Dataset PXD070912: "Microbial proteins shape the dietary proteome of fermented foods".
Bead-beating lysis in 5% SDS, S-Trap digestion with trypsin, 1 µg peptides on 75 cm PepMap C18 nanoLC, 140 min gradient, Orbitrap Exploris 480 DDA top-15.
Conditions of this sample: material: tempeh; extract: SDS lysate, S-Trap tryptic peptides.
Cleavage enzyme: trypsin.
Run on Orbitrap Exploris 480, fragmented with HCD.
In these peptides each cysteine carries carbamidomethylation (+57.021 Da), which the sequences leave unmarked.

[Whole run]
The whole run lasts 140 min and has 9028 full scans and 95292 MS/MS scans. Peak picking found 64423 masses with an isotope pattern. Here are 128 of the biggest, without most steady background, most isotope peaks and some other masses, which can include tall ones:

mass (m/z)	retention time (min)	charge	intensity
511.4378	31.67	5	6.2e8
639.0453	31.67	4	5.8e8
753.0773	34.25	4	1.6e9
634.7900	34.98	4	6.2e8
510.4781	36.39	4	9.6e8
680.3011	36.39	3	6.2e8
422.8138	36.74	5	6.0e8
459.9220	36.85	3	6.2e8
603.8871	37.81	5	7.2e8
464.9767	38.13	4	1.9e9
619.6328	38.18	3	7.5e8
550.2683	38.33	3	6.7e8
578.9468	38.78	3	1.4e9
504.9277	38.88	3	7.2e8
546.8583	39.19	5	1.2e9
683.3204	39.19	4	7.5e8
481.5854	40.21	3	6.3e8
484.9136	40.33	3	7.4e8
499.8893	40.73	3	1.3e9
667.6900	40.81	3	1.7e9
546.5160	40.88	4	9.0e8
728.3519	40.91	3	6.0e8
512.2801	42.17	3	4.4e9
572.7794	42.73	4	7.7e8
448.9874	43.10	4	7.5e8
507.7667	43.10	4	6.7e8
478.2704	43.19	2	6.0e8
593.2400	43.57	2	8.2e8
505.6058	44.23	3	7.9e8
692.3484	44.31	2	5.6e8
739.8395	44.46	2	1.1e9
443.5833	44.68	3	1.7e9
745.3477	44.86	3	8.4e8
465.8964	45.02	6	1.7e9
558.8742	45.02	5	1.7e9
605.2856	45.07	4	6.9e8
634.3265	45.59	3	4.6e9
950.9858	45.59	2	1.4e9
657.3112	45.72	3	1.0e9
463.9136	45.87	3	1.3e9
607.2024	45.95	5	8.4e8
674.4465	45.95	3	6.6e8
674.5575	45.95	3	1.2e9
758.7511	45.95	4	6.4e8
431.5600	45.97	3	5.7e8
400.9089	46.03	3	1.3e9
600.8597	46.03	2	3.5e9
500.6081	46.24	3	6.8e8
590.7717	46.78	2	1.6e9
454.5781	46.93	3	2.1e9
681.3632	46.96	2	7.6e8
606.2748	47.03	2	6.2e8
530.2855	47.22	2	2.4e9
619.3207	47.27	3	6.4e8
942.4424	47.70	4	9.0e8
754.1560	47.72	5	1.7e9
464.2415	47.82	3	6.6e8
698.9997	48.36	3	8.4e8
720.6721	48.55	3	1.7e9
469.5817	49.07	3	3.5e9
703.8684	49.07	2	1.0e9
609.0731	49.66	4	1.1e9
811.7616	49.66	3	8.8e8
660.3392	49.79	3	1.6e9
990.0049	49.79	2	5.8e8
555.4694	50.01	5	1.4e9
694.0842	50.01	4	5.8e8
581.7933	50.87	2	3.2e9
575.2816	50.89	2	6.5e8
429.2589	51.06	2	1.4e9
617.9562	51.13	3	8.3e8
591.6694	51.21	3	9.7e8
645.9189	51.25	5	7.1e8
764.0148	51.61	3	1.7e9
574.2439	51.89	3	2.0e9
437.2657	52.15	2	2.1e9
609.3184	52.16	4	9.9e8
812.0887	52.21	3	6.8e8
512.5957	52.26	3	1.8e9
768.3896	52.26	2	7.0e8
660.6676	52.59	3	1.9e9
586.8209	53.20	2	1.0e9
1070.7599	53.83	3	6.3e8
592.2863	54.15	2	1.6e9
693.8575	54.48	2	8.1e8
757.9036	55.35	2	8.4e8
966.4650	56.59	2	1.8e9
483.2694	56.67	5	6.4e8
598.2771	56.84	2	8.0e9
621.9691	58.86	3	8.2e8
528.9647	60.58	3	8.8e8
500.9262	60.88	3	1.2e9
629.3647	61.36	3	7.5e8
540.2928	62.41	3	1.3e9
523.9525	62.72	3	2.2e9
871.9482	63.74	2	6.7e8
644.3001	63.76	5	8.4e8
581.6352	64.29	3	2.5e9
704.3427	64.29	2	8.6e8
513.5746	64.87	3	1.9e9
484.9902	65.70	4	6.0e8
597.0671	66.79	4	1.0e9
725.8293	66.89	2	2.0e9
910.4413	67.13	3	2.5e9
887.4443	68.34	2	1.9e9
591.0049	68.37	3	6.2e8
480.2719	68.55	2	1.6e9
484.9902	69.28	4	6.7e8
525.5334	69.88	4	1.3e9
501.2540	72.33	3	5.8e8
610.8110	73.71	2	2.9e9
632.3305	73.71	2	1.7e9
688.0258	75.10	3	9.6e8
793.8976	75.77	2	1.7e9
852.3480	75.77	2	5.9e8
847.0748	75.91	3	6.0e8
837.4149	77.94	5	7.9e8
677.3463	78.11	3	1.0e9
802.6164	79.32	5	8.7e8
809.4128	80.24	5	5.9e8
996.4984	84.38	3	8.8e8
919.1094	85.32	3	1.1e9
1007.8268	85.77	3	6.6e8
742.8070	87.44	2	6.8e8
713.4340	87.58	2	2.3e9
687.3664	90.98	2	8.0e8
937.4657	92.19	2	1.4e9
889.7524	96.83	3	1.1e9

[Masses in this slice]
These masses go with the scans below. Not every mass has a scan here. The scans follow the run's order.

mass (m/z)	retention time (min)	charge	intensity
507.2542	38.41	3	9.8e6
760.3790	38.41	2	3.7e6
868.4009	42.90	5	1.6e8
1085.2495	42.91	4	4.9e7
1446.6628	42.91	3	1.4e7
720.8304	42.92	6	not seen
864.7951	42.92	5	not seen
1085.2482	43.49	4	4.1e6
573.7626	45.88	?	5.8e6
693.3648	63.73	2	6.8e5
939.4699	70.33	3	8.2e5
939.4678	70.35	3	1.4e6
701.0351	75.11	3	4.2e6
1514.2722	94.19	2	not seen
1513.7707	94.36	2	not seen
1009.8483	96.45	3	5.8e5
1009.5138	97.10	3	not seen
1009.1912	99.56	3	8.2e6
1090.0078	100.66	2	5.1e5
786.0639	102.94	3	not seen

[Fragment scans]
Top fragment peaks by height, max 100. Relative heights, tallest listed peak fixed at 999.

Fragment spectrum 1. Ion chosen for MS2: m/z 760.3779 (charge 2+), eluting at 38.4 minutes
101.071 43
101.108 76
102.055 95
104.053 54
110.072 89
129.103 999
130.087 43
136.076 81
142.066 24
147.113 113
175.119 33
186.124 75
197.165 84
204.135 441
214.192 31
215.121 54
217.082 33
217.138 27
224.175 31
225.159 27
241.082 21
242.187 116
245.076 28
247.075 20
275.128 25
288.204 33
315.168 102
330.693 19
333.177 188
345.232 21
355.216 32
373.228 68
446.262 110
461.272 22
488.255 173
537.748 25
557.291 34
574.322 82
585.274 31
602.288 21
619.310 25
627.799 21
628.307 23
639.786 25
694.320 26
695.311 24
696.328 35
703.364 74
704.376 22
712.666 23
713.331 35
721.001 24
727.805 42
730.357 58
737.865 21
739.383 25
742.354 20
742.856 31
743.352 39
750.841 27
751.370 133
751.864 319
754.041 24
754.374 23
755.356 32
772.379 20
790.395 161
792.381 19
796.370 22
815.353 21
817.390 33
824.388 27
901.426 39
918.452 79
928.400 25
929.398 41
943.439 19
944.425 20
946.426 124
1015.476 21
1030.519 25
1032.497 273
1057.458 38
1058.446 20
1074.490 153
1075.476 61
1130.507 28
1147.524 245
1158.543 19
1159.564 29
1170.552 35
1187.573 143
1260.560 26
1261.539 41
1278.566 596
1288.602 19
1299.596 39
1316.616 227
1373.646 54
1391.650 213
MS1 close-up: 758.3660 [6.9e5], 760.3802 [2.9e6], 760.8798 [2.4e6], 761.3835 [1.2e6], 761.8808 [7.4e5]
Peptide call: KIMDNQSEQLEGK
ID confidence: near certain
Other contenders: none in contention
Interpreted peaks: 101.071 Imm-Q | 101.108 a1 | 102.055 Imm-E | 104.053 Imm-M | 129.103 y1-18 | 130.087 y1-17 | 147.113 y1 | 186.124 y2-18 | 204.135 y2 | 214.192 a2 | 217.082 int SE | 224.175 b2-18 | 225.159 b2-17 | 242.187 b2 | 247.075 int MD | 315.168 y3-18 | 333.177 y3 | 345.232 a3 | 355.216 b3-18 | 373.228 b3 | 446.262 y4 | 488.255 b4 | 537.748 b9^2 | 557.291 y5-17 | 574.322 y5 | 585.274 b5-17 | 639.786 y11^2 | 696.328 y12^2 | 703.364 y6 | 713.331 b6-17 | 730.357 b6 | 751.370 prec-18^2 | 751.864 prec-17^2 | 772.379 y7-18 | 790.395 y7 | 817.390 b7 | 901.426 y8-17 | 918.452 y8 | 929.398 b8-17 | 946.426 b8 | 1015.476 y9-17 | 1032.497 y9 | 1057.458 b9-17 | 1074.490 b9 | 1130.507 y10-17 | 1147.524 y10 | 1170.552 b10-17 | 1187.573 b10 | 1260.560 y11-18 | 1261.539 y11-17 | 1278.566 y11 | 1299.596 b11-17 | 1316.616 b11 | 1373.646 b12 | 1391.650 y12

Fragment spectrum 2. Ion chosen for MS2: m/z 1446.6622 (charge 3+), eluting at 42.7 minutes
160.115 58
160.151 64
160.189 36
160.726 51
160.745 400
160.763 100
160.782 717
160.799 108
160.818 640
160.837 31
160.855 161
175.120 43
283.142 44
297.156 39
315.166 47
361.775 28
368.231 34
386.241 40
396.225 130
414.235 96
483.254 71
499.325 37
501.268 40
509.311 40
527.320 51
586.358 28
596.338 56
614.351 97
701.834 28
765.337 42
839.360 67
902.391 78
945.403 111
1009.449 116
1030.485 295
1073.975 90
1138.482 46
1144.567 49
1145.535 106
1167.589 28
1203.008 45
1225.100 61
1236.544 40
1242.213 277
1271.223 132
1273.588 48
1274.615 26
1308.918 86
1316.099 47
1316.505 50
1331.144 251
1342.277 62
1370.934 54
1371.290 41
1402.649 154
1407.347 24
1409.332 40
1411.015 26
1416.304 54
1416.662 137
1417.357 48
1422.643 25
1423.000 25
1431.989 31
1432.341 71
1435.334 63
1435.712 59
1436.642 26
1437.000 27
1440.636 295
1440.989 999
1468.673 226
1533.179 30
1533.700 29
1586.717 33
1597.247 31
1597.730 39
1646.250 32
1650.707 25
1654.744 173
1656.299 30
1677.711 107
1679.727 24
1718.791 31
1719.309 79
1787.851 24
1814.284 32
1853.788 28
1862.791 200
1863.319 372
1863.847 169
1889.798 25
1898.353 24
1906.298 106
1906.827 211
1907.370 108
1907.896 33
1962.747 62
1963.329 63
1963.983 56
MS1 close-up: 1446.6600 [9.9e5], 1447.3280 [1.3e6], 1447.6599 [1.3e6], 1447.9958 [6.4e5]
Peptide call: GGLSVISPPTEEQQQRPEEEEKPDCDEKDKHCQSQSR
ID confidence: near certain
Other contenders: none in contention
Interpreted peaks: 175.120 y1 | 297.156 b4-18 | 315.166 b4 | 386.241 a5 | 396.225 b5-18 | 414.235 b5 | 499.325 a6 | 501.268 int EKDK | 509.311 b6-18 | 527.320 b6 | 586.358 a7 | 596.338 b7-18 | 614.351 b7 | 701.834 y11^2 | 765.337 y6 | 839.360 y13^2 | 902.391 y7 | 945.403 y15^2 | 1009.449 y16^2 | 1030.485 y8 | 1073.975 y17^2 | 1138.482 y18^2 | 1167.589 b12 | 1203.008 y19^2 | 1225.100 b22^2 | 1273.588 y10 | 1331.144 b24^2 | 1402.649 y11 | 1440.636 prec-18^3 | 1440.989 prec-17^3 | 1468.673 b26^2 | 1533.179 b27^2 | 1597.247 b28^2 | 1646.250 b29-17^2 | 1650.707 y26^2 | 1654.744 b29^2 | 1677.711 y13 | 1718.791 b30^2 | 1814.284 y29^2 | 1853.788 y30-18^2 | 1862.791 y30^2 | 1889.798 y15 | 1906.298 y31^2

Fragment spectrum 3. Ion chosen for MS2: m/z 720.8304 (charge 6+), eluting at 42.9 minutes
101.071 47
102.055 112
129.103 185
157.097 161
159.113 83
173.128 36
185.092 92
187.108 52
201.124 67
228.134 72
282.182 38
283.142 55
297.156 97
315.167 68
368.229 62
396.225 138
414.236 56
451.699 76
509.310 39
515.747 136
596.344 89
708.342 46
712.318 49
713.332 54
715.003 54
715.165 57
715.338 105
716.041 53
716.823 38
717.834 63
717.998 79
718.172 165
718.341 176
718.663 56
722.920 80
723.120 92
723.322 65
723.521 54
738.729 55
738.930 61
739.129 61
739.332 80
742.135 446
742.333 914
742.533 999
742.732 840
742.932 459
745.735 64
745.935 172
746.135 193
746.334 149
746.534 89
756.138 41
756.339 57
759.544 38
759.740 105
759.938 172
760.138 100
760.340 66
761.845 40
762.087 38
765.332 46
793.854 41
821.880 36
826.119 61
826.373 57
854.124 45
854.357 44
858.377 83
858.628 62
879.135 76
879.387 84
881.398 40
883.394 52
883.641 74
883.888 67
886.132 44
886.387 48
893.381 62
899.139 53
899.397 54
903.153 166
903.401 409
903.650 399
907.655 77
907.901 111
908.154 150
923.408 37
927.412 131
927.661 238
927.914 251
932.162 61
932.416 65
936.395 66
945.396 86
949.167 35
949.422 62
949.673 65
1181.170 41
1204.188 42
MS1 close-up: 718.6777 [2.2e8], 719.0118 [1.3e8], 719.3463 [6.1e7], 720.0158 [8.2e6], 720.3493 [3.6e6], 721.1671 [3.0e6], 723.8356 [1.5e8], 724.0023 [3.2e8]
Peptide call: none found

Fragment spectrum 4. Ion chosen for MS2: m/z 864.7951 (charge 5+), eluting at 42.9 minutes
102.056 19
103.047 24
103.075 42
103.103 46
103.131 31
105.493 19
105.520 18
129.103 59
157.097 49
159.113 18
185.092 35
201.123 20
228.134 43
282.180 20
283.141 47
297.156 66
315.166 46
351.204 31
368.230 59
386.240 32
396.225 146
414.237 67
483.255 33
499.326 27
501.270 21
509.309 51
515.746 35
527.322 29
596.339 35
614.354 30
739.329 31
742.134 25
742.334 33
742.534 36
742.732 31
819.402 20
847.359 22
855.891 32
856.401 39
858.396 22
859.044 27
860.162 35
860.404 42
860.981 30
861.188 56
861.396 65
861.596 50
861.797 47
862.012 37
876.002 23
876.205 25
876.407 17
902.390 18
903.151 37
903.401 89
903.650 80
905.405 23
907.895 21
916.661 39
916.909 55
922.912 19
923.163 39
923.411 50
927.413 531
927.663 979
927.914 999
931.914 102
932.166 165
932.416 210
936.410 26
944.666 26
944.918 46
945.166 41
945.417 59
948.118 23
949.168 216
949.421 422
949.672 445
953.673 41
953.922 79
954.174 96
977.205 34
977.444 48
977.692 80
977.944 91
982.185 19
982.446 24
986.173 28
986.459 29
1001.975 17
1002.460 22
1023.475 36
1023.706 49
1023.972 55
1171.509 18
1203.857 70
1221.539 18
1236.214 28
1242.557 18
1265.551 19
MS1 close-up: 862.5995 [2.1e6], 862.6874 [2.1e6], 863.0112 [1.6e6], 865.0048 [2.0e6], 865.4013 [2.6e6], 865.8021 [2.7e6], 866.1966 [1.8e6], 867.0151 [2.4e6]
Peptide call: unidentified

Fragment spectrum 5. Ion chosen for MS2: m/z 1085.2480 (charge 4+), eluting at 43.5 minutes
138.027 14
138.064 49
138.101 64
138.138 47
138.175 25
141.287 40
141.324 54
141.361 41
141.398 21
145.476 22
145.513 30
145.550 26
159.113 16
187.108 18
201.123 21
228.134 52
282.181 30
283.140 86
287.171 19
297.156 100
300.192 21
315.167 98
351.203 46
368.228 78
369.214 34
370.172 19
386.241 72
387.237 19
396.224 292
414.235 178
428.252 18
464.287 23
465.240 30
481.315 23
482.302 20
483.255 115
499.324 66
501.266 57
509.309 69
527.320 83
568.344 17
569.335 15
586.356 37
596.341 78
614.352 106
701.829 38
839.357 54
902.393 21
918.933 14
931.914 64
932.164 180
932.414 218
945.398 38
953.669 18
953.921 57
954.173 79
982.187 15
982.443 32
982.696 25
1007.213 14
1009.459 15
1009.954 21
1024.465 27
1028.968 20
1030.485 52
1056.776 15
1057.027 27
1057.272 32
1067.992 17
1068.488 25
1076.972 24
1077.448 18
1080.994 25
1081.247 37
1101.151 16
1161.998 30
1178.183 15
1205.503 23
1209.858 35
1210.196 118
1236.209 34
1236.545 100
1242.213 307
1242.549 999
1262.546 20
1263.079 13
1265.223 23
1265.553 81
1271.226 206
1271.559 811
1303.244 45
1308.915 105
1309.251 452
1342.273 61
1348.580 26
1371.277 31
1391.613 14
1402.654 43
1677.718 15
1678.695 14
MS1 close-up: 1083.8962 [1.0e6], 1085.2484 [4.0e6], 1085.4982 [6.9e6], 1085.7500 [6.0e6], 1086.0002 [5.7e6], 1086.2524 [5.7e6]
Same neutral mass as scan 2, in a different charge state. Shared peaks include scan 2's b7, y7, y8, y11, y11^2, y13, y13^2 and y15^2.
Peptide call: GGLSVISPPTEEQQQRPEEEEKPDCDEKDKHCQSQSR
ID confidence: very likely
Other contenders: none in contention
Interpreted peaks: 228.134 b3 | 282.181 int LSV-18 | 287.171 a4 | 297.156 b4-18 | 300.192 int LSV | 315.167 b4 | 386.241 a5 | 396.224 b5-18 | 414.235 b5 | 499.324 a6 | 501.266 int EKDK | 509.309 b6-18 | 527.320 b6 | 586.356 a7 | 596.341 b7-18 | 614.352 b7 | 701.829 y11^2 | 839.357 y13^2 | 902.393 y7 | 945.398 y15^2 | 1030.485 y8 | 1080.994 prec-17^4 | 1081.247 prec-17^4 isotope | 1209.858 y29^3 | 1210.196 y29^3 isotope | 1242.213 y30^3 | 1242.549 y30^3 isotope | 1271.226 y31^3 | 1271.559 y31^3 isotope | 1308.915 y32^3 | 1309.251 y32^3 isotope | 1402.654 y11 | 1677.718 y13

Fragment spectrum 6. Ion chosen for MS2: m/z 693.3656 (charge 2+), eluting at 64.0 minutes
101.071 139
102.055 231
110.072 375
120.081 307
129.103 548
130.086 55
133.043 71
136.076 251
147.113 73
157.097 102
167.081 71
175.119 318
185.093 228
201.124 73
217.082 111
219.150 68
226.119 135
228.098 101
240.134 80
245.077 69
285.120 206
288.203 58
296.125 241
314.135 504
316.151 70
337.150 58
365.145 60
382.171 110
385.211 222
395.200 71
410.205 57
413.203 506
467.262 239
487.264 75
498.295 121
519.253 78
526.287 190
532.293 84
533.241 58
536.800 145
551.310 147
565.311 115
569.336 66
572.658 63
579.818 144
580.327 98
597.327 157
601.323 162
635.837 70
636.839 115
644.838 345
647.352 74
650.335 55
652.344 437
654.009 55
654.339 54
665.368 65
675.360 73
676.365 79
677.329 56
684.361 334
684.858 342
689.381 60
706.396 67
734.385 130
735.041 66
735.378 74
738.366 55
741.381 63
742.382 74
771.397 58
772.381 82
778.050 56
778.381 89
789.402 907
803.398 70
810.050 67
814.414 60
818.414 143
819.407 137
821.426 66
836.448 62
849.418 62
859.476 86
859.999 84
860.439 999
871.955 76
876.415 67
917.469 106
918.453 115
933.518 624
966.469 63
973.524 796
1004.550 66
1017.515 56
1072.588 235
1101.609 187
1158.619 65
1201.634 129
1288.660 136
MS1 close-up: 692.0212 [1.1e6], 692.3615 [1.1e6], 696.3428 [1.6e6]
Peptide call: [Acetyl]-ANGPAPFSEIGKR
ID confidence: near certain
Other contenders: none in contention
Interpreted peaks: 102.055 Imm-E | 120.081 Imm-F | 175.119 y1 | 226.119 int GPA | 228.098 b2 | 285.120 b3 | 365.145 b4-17 | 382.171 b4 | 467.262 y8^2 | 533.241 b6-17 | 551.310 y10^2 | 579.818 y11^2 | 636.839 y12^2 | 684.361 prec-18^2 | 684.858 prec-17^2 | 933.518 y8 | 1004.550 y9 | 1101.609 y10 | 1158.619 y11

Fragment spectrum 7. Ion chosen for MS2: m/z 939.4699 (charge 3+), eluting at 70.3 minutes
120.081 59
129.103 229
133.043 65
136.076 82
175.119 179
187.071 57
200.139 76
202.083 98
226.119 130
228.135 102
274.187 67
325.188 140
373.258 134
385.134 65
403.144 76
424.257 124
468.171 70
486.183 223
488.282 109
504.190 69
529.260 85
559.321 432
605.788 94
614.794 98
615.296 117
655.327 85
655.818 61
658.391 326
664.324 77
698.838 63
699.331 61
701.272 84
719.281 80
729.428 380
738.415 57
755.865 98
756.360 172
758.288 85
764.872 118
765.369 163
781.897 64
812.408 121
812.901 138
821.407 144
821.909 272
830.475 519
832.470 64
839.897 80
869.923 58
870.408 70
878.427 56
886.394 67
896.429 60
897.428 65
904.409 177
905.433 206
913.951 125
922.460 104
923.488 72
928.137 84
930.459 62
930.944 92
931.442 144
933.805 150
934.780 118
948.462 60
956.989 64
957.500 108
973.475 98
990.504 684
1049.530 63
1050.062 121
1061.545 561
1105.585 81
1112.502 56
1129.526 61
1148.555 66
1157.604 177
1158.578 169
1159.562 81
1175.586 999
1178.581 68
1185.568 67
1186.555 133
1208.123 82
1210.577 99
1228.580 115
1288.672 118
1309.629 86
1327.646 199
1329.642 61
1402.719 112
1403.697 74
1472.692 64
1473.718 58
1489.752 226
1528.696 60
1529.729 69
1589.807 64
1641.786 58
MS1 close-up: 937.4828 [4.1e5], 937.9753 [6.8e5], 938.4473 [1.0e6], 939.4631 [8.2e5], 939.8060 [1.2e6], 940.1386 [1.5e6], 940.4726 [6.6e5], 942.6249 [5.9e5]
Peptide call: EGTDTSQGKPQVVSNINACTAVADVVR
ID confidence: near certain
Other contenders: none in contention
Interpreted peaks: 133.043 Imm-C(cam) | 175.119 y1 | 187.071 b2 | 200.139 int QV-28 | 202.083 int SN | 226.119 int PQ | 228.135 int QV | 274.187 y2 | 325.188 int PQV | 373.258 y3 | 385.134 b4-18 | 403.144 b4 | 424.257 int PQVV | 486.183 b5-18 | 488.282 y4 | 504.190 b5 | 559.321 y5 | 605.788 b12-18^2 | 614.794 b12^2 | 615.296 b12^2 isotope | 655.327 b13-18^2 | 655.818 b13-17^2 | 658.391 y6 | 664.324 b13^2 | 698.838 b14-18^2 | 699.331 b14-17^2 | 701.272 b7-18 | 719.281 b7 | 729.428 y7 | 755.865 b15-18^2 | 756.360 b15-17^2 | 758.288 b8-18 | 764.872 b15^2 | 765.369 b15^2 isotope | 812.408 b16-18^2 | 812.901 b16-17^2 | 821.407 b16^2 | 821.909 b16^2 isotope | 830.475 y8 | 869.923 b17-17^2 | 878.427 b17^2 | 886.394 b9-18 | 904.409 b9 | 905.433 b18-17^2 | 913.951 b18^2 | 933.805 prec-17^3 | 956.989 y18^2 | 973.475 y9-17 | 990.504 y9 | 1061.545 y10 | 1112.502 b11-17 | 1129.526 b11 | 1158.578 y11-17 | 1175.586 y11 | 1210.577 b12-18 | 1228.580 b12 | 1288.672 y12 | 1309.629 b13-18 | 1327.646 b13 | 1402.719 y13 | 1472.692 y14-17 | 1489.752 y14 | 1528.696 b15 | 1641.786 b16

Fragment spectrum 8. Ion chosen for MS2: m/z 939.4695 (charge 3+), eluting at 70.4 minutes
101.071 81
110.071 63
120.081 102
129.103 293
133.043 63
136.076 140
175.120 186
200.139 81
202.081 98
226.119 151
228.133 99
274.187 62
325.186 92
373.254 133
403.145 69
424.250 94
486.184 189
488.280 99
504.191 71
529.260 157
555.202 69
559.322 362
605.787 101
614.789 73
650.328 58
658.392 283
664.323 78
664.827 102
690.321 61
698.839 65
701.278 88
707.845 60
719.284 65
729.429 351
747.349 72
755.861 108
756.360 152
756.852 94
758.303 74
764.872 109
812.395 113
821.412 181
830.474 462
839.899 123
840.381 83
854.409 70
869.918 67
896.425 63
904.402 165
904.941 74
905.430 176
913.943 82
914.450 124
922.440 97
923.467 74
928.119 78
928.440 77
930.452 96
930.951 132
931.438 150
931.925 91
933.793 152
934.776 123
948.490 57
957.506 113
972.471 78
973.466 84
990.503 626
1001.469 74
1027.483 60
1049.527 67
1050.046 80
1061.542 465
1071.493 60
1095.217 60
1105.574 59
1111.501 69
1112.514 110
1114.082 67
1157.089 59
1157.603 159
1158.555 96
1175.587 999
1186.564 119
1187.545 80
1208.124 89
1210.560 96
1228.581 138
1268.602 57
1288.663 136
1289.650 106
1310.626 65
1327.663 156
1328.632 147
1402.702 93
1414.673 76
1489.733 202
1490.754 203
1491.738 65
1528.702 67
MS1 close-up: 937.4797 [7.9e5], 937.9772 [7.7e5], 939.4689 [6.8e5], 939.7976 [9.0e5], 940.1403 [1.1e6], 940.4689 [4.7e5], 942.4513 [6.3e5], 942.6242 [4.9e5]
Same precursor as scan 7 and at about the same time. The peaks in common include scan 7's y7, y8, y9, y10, y11, y12, y13 and y14.
Peptide call: EGTDTSQGKPQVVSNINACTAVADVVR
ID confidence: near certain
Other contenders: none in contention
Interpreted peaks: 101.071 Imm-Q | 133.043 Imm-C(cam) | 175.120 y1 | 200.139 int QV-28 | 202.081 int SN | 226.119 int PQ | 228.133 int QV | 274.187 y2 | 325.186 int PQV | 373.254 y3 | 403.145 b4 | 486.184 b5-18 | 488.280 y4 | 504.191 b5 | 559.322 y5 | 605.787 b12-18^2 | 614.789 b12^2 | 658.392 y6 | 664.323 b13^2 | 664.827 b13^2 isotope | 698.839 b14-18^2 | 701.278 b7-18 | 707.845 b14^2 | 719.284 b7 | 729.429 y7 | 755.861 b15-18^2 | 756.360 b15-17^2 | 758.303 b8-18 | 764.872 b15^2 | 812.395 b16-18^2 | 821.412 b16^2 | 830.474 y8 | 869.918 b17-17^2 | 904.402 b9 | 904.941 b18-18^2 | 905.430 b18-17^2 | 913.943 b18^2 | 914.450 b18^2 isotope | 933.793 prec-17^3 | 948.490 y18-17^2 | 973.466 y9-17 | 990.503 y9 | 1001.469 b10 | 1061.542 y10 | 1071.493 b21-17^2 | 1111.501 b11-18 | 1157.089 y22^2 | 1158.555 y11-17 | 1175.587 y11 | 1210.560 b12-18 | 1228.581 b12 | 1288.663 y12 | 1310.626 b13-17 | 1327.663 b13 | 1402.702 y13 | 1414.673 b14 | 1489.733 y14 | 1528.702 b15

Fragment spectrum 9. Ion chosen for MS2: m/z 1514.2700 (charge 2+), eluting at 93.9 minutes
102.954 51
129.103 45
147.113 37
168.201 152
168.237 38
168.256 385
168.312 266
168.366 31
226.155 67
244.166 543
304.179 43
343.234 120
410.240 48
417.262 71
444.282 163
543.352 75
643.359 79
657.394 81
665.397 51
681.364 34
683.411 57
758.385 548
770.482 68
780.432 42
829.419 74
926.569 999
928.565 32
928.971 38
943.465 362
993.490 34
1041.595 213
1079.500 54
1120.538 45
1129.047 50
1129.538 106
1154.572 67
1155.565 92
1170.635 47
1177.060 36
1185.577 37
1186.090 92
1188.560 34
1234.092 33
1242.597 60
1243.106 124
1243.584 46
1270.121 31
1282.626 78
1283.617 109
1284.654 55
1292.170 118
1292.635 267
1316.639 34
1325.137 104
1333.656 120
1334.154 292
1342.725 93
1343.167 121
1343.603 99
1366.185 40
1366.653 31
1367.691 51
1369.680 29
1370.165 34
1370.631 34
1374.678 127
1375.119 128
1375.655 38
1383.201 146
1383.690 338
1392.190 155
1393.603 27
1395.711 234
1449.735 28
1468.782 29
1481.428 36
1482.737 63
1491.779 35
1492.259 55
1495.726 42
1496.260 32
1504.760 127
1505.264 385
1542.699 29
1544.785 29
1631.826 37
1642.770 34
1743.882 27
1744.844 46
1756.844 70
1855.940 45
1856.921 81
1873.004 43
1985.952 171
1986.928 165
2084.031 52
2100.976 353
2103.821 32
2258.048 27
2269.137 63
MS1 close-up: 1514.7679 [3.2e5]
Peptide call: FRLPEDANPNQISCTLEN[Deamidated]GVLNVTVPK selected as M+1
ID confidence: very likely
Other contenders: none in contention
Interpreted peaks: 129.103 y1-18 | 147.113 y1 | 226.155 y2-18 | 244.166 y2 | 304.179 b2 | 343.234 y3 | 417.262 b3 | 444.282 y4 | 543.352 y5 | 643.359 b5 | 657.394 y6 | 758.385 b6 | 770.482 y7 | 829.419 b7 | 926.569 y9 | 943.465 b8 | 993.490 b17^2 | 1041.595 y10 | 1079.500 b19^2 | 1120.538 b20-17^2 | 1129.047 b20^2 | 1154.572 b10 | 1170.635 y11 | 1177.060 b21-17^2 | 1185.577 b21^2 | 1234.092 b22-17^2 | 1242.597 b22^2 | 1243.106 b22^2 isotope | 1282.626 b11 | 1283.617 b23-17^2 | 1333.656 b24-18^2 | 1334.154 b24-17^2 | 1383.201 b25-18^2 | 1383.690 b25-17^2 | 1392.190 b25^2 | 1395.711 b12 | 1482.737 b13 | 1504.760 prec-18^2 | 1505.264 prec-17^2 | 1544.785 y14 | 1631.826 y15 | 1642.770 b14 | 1855.940 y17-17 | 1856.921 b16 | 1873.004 y17 | 1985.952 b17 | 2100.976 b18 | 2269.137 y21

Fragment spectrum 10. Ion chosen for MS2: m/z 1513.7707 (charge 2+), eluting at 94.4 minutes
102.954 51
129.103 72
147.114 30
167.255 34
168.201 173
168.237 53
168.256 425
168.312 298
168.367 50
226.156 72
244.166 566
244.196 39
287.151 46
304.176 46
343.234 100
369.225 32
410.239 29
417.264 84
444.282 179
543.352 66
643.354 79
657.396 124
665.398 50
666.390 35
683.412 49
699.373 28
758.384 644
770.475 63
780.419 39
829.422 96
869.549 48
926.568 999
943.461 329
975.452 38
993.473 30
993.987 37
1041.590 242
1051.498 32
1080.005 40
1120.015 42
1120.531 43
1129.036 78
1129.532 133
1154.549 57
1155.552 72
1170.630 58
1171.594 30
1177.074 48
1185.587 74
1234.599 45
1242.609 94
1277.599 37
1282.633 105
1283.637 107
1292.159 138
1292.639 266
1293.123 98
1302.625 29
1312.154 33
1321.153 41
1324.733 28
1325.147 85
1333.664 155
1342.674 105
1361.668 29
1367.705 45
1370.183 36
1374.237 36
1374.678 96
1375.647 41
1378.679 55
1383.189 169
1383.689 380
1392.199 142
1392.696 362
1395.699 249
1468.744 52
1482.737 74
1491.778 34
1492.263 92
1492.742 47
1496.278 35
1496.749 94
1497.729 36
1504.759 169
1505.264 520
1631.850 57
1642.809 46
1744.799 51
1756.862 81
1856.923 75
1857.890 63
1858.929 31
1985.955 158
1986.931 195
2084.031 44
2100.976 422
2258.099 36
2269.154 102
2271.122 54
Peptide call: FRLPEDANPNQISCTLEN[Deamidated]GVLNVTVPK
ID confidence: near certain
Other contenders: none in contention
Interpreted peaks: 129.103 y1-18 | 147.114 y1 | 226.156 y2-18 | 244.166 y2 | 287.151 b2-17 | 304.176 b2 | 343.234 y3 | 417.264 b3 | 444.282 y4 | 543.352 y5 | 643.354 b5 | 657.396 y6 | 758.384 b6 | 770.475 y7 | 829.422 b7 | 869.549 y8 | 926.568 y9 | 943.461 b8 | 993.473 b17^2 | 1041.590 y10 | 1120.015 b20-18^2 | 1120.531 b20-17^2 | 1129.036 b20^2 | 1129.532 b20^2 isotope | 1154.549 b10 | 1155.552 b10 isotope | 1170.630 y11 | 1177.074 b21-17^2 | 1185.587 b21^2 | 1242.609 b22^2 | 1282.633 b11 | 1283.637 b23-17^2 | 1333.664 b24-18^2 | 1342.674 b24^2 | 1367.705 a12 | 1378.679 b12-17 | 1383.189 b25-18^2 | 1383.689 b25-17^2 | 1392.199 b25^2 | 1392.696 b25^2 isotope | 1395.699 b12 | 1482.737 b13 | 1504.759 prec-18^2 | 1505.264 prec-17^2 | 1631.850 y15 | 1856.923 b16 | 1985.955 b17 | 2084.031 y19 | 2100.976 b18 | 2269.154 y21

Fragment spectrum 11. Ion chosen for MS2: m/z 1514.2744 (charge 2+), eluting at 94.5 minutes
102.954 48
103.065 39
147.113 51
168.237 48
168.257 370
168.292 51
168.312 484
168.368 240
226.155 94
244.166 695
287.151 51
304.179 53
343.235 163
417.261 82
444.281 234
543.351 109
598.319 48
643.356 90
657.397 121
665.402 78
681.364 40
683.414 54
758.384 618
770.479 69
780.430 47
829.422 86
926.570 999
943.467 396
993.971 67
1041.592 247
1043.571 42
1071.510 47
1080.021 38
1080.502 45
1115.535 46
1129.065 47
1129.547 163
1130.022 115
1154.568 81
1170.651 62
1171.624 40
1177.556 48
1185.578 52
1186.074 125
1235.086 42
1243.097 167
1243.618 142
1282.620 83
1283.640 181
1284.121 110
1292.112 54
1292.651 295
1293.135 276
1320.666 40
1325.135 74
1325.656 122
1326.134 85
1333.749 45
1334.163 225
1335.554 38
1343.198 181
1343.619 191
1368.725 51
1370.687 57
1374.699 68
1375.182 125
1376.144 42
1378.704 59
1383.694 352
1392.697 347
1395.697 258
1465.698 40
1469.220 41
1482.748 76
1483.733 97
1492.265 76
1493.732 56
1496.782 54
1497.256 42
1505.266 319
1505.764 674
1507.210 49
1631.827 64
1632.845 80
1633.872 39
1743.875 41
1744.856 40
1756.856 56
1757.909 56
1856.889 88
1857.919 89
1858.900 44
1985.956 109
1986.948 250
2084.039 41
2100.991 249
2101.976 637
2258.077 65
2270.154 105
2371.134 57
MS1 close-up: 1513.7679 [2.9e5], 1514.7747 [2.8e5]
Peptide call: not identified

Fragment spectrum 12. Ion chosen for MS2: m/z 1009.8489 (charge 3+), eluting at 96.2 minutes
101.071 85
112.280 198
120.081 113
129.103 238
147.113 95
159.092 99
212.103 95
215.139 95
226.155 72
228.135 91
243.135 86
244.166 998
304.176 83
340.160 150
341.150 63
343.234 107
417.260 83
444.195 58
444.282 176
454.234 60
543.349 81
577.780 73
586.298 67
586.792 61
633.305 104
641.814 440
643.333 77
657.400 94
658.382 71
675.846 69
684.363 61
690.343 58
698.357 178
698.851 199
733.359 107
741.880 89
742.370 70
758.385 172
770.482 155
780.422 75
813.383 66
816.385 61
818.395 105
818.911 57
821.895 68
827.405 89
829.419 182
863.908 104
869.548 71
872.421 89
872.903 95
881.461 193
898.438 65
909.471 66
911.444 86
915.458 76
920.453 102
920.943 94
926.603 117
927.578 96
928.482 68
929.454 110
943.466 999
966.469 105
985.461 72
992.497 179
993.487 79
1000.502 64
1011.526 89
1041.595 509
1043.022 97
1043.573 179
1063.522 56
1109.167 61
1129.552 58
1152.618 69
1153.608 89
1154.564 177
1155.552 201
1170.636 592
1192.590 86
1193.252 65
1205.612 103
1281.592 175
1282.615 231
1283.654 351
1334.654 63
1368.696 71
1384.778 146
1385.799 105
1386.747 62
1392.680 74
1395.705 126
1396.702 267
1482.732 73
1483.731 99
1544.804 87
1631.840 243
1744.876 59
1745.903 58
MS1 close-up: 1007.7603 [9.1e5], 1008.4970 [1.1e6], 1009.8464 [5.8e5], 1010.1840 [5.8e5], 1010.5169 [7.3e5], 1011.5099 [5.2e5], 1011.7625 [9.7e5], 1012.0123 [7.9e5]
Peptide call: FRLPEDANPNQISCTLENGVLN[Deamidated]VTVPK selected as M+1
ID confidence: very likely
Other contenders: none in contention
Interpreted peaks: 101.071 Imm-Q | 120.081 Imm-F | 129.103 y1-18 | 147.113 y1 | 212.103 int NP | 215.139 int TL | 226.155 y2-18 | 243.135 int LE | 244.166 y2 | 304.176 b2 | 340.160 int PNQ | 343.234 y3 | 417.260 b3 | 444.282 y4 | 543.349 y5 | 577.780 b10^2 | 633.305 b11-17^2 | 641.814 b11^2 | 658.382 y6 | 684.363 y13-17^2 | 698.357 b12^2 | 733.359 b13-17^2 | 741.880 b13^2 | 758.385 b6 | 813.383 b14-17^2 | 821.895 b14^2 | 829.419 b7 | 863.908 b15-17^2 | 872.421 b15^2 | 920.453 b16-17^2 | 928.482 y17-17^2 | 943.466 b8 | 993.487 b17^2 | 1041.595 y10 | 1152.618 y11-18 | 1153.608 y11-17 | 1154.564 b10 | 1170.636 y11 | 1192.590 y22^2 | 1282.615 b11 | 1384.778 y13 | 1395.705 b12 | 1396.702 b12 isotope | 1482.732 b13 | 1483.731 b13 isotope | 1544.804 y14 | 1631.840 y15

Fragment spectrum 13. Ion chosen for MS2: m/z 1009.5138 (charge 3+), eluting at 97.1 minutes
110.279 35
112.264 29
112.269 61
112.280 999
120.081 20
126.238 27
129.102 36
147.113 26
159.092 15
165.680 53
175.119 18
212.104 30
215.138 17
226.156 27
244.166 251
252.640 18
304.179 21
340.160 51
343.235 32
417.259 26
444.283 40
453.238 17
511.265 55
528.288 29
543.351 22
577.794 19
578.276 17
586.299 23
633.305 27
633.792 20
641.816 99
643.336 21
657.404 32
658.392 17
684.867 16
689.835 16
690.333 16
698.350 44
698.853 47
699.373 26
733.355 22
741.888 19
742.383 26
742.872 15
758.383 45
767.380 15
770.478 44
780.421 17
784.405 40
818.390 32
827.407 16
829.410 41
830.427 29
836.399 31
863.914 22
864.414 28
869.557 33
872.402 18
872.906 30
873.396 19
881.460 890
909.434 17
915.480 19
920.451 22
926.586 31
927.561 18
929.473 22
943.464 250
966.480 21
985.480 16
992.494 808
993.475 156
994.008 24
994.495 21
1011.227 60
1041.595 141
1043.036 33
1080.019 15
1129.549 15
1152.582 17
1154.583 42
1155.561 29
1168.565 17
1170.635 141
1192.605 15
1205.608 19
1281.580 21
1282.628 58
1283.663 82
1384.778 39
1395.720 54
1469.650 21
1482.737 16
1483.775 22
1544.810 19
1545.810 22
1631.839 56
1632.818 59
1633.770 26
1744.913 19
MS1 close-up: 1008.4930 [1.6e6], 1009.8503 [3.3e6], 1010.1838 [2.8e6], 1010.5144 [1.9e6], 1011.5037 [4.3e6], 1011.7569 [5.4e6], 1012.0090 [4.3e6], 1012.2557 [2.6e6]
The same neutral mass as scan 10, at another charge, but 3 min later. The peaks in common include scan 10's y4, y5, y6, y7, y8, y10, y11 and y15.
Peptide call: FRLPEDANPNQISCTLEN[Deamidated]GVLNVTVPK
ID confidence: likely
Other contenders: none in contention
Interpreted peaks: 120.081 Imm-F | 129.102 y1-18 | 147.113 y1 | 226.156 y2-18 | 244.166 y2 | 304.179 b2 | 340.160 int PNQ | 343.235 y3 | 417.259 b3 | 444.283 y4 | 543.351 y5 | 577.794 b10^2 | 633.305 b11-17^2 | 641.816 b11^2 | 657.404 y6 | 689.835 b12-17^2 | 690.333 b12-17^2 isotope | 698.350 b12^2 | 698.853 b12^2 isotope | 733.355 b13-17^2 | 758.383 b6 | 770.478 y7 | 829.410 b7 | 863.914 b15-17^2 | 864.414 b15-17^2 isotope | 869.557 y8 | 872.402 b15^2 | 872.906 b15^2 isotope | 920.451 b16-17^2 | 943.464 b8 | 993.475 b17^2 | 994.008 y18^2 | 1041.595 y10 | 1170.635 y11 | 1192.605 y22^2 | 1282.628 b11 | 1384.778 y13 | 1395.720 b12 | 1482.737 b13 | 1544.810 y14 | 1545.810 y14 isotope | 1631.839 y15 | 1744.913 y16

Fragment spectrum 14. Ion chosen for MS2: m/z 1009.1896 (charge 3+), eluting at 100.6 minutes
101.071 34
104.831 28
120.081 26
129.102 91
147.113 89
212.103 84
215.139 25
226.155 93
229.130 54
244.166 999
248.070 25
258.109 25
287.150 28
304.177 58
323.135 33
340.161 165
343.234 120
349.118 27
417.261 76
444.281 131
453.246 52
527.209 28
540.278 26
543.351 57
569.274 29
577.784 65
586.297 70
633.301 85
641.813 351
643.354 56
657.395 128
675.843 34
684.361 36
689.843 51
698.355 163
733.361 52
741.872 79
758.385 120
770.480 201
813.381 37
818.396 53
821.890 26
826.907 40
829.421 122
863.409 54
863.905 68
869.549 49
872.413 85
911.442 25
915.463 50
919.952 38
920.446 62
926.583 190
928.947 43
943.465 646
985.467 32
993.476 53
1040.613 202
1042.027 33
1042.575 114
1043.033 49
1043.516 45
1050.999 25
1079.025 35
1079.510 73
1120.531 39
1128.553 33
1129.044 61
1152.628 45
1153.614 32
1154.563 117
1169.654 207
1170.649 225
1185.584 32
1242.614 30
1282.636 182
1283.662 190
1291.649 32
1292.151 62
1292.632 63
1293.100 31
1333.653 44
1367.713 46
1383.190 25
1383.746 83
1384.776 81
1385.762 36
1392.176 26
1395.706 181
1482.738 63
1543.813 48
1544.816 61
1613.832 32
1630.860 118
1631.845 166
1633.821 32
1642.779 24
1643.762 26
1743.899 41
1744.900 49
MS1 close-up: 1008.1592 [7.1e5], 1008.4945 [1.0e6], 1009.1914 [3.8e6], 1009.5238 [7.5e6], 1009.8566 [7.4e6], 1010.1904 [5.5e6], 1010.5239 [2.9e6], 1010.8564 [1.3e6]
Relative to scan 10, this peptide measures about 0.98 Da lighter. Shared peaks include that scan's y1, y2, y3, y4, y5, y6, y7 and y8. Shifted by that mass, divided by the ion's charge: scan 10's b20^2 to 1128.553, y10 to 1040.613, y11 to 1169.654, y15 to 1630.860.
Peptide call: FRLPEDANPNQISCTLENGVLNVTVPK
ID confidence: near certain
Other contenders: none in contention
Interpreted peaks: 101.071 Imm-Q | 120.081 Imm-F | 129.102 y1-18 | 147.113 y1 | 212.103 int NP | 215.139 int TL | 226.155 y2-18 | 244.166 y2 | 248.070 int SC | 287.150 b2-17 | 304.177 b2 | 340.161 int PNQ | 343.234 y3 | 349.118 int SCT | 417.261 b3 | 444.281 y4 | 453.246 int PNQI | 527.209 int PEDAN | 540.278 int PNQIS | 543.351 y5 | 569.274 b10-17^2 | 577.784 b10^2 | 633.301 b11-17^2 | 641.813 b11^2 | 643.354 b5 | 657.395 y6 | 689.843 b12-17^2 | 698.355 b12^2 | 733.361 b13-17^2 | 741.872 b13^2 | 758.385 b6 | 770.480 y7 | 813.381 b14-17^2 | 821.890 b14^2 | 829.421 b7 | 863.409 b15-18^2 | 863.905 b15-17^2 | 869.549 y8 | 872.413 b15^2 | 919.952 b16-18^2 | 920.446 b16-17^2 | 928.947 b16^2 | 943.465 b8 | 993.476 b17^2 | 1040.613 y10 | 1128.553 b20^2 | 1152.628 y11-17 | 1154.563 b10 | 1169.654 y11 | 1170.649 y11 isotope | 1291.649 b23^2 | 1292.151 b23^2 isotope | 1333.653 b24-17^2 | 1367.713 a12 | 1383.190 b25-17^2 | 1395.706 b12 | 1482.738 b13 | 1543.813 y14 | 1544.816 y14 isotope | 1613.832 y15-17 | 1630.860 y15 | 1642.779 b14

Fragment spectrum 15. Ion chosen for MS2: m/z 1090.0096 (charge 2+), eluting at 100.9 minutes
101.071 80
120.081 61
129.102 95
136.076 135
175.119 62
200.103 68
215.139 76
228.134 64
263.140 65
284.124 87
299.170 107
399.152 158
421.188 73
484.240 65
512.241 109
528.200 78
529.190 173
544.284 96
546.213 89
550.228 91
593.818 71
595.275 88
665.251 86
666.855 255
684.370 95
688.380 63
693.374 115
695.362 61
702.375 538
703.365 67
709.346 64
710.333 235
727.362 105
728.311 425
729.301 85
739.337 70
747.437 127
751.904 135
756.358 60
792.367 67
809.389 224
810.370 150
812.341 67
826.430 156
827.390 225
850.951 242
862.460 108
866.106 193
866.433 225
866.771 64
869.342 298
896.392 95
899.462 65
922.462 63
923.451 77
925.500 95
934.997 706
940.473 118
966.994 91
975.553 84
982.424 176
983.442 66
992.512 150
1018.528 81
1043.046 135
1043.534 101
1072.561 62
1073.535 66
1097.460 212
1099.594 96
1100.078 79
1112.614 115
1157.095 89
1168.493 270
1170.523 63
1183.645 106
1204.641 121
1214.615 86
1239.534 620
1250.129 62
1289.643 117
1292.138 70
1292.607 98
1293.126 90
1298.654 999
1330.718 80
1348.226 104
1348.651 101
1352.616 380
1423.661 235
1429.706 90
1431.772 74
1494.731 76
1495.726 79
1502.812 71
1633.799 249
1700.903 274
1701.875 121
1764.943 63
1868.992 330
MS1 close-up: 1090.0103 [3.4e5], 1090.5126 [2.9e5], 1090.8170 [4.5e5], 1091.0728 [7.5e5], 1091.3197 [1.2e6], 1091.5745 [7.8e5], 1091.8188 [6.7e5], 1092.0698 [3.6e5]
Peptide call: TSGADNPLAIAADIGFDENCK
ID confidence: near certain
Other contenders: none in contention
Interpreted peaks: 120.081 Imm-F | 129.102 y1-18 | 421.188 y3 | 528.200 b6-18 | 529.190 b6-17 | 546.213 b6 | 550.228 y4 | 665.251 y5 | 739.337 b8-17 | 756.358 b8 | 809.389 b9-18 | 810.370 b9-17 | 827.390 b9 | 869.342 y7 | 922.462 b10-18 | 923.451 b10-17 | 940.473 b10 | 982.424 y8 | 1097.460 y9 | 1168.493 y10 | 1239.534 y11 | 1352.616 y12 | 1423.661 y13 | 1633.799 y15

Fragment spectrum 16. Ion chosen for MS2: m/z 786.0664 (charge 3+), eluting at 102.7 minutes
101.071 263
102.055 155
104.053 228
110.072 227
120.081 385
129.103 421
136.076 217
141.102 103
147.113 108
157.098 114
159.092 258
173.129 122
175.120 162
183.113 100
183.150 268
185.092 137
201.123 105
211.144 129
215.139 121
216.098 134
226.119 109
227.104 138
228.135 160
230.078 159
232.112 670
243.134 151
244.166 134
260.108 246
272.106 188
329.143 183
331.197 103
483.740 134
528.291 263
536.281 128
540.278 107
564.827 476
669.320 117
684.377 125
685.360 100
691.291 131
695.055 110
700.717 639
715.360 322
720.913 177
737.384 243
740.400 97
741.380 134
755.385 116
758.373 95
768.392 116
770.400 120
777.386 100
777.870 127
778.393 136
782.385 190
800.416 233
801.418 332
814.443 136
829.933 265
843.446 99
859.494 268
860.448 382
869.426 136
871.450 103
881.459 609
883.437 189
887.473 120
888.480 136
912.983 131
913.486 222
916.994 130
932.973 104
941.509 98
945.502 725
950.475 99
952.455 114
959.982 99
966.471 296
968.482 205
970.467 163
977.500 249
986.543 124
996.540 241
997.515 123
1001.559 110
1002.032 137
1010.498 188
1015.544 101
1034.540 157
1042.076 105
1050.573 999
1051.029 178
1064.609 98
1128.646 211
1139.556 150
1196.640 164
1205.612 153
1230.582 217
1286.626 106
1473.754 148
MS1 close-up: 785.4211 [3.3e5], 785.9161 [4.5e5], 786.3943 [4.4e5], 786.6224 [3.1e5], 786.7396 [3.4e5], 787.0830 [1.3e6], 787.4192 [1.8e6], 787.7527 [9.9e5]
Peptide call: GTMLETEDLGISILQDLHSQR
ID confidence: very likely
Other contenders: none in contention
Interpreted peaks: 101.071 Imm-Q | 102.055 Imm-E | 104.053 Imm-M | 110.072 Imm-H | 175.120 y1 | 272.106 b3-18 | 755.385 y6 | 883.437 y7 | 912.983 y16^2 | 913.486 y16^2 isotope | 968.482 y17-18^2 | 977.500 y17^2 | 996.540 y8 | 1196.640 y10 | 1473.754 b14

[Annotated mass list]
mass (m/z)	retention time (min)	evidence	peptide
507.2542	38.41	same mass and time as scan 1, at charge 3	KIMDNQSEQLEGK
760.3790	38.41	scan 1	KIMDNQSEQLEGK
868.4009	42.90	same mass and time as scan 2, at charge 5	GGLSVISPPTEEQQQRPEEEEKPDCDEKDKHCQSQSR
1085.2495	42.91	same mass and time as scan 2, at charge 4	GGLSVISPPTEEQQQRPEEEEKPDCDEKDKHCQSQSR
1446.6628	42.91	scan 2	GGLSVISPPTEEQQQRPEEEEKPDCDEKDKHCQSQSR
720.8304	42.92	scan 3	no label
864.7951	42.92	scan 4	no label
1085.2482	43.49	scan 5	GGLSVISPPTEEQQQRPEEEEKPDCDEKDKHCQSQSR
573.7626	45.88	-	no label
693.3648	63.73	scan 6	[Acetyl]-ANGPAPFSEIGKR
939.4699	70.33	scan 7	EGTDTSQGKPQVVSNINACTAVADVVR
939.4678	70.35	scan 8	EGTDTSQGKPQVVSNINACTAVADVVR
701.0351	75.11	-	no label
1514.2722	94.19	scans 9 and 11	FRLPEDANPNQISCTLEN[Deamidated]GVLNVTVPK selected as M+1
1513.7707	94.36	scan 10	FRLPEDANPNQISCTLEN[Deamidated]GVLNVTVPK
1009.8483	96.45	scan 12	FRLPEDANPNQISCTLENGVLN[Deamidated]VTVPK selected as M+1
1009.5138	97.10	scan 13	FRLPEDANPNQISCTLEN[Deamidated]GVLNVTVPK (uncertain)
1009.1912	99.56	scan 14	FRLPEDANPNQISCTLENGVLNVTVPK
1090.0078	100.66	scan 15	TSGADNPLAIAADIGFDENCK
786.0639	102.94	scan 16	GTMLETEDLGISILQDLHSQR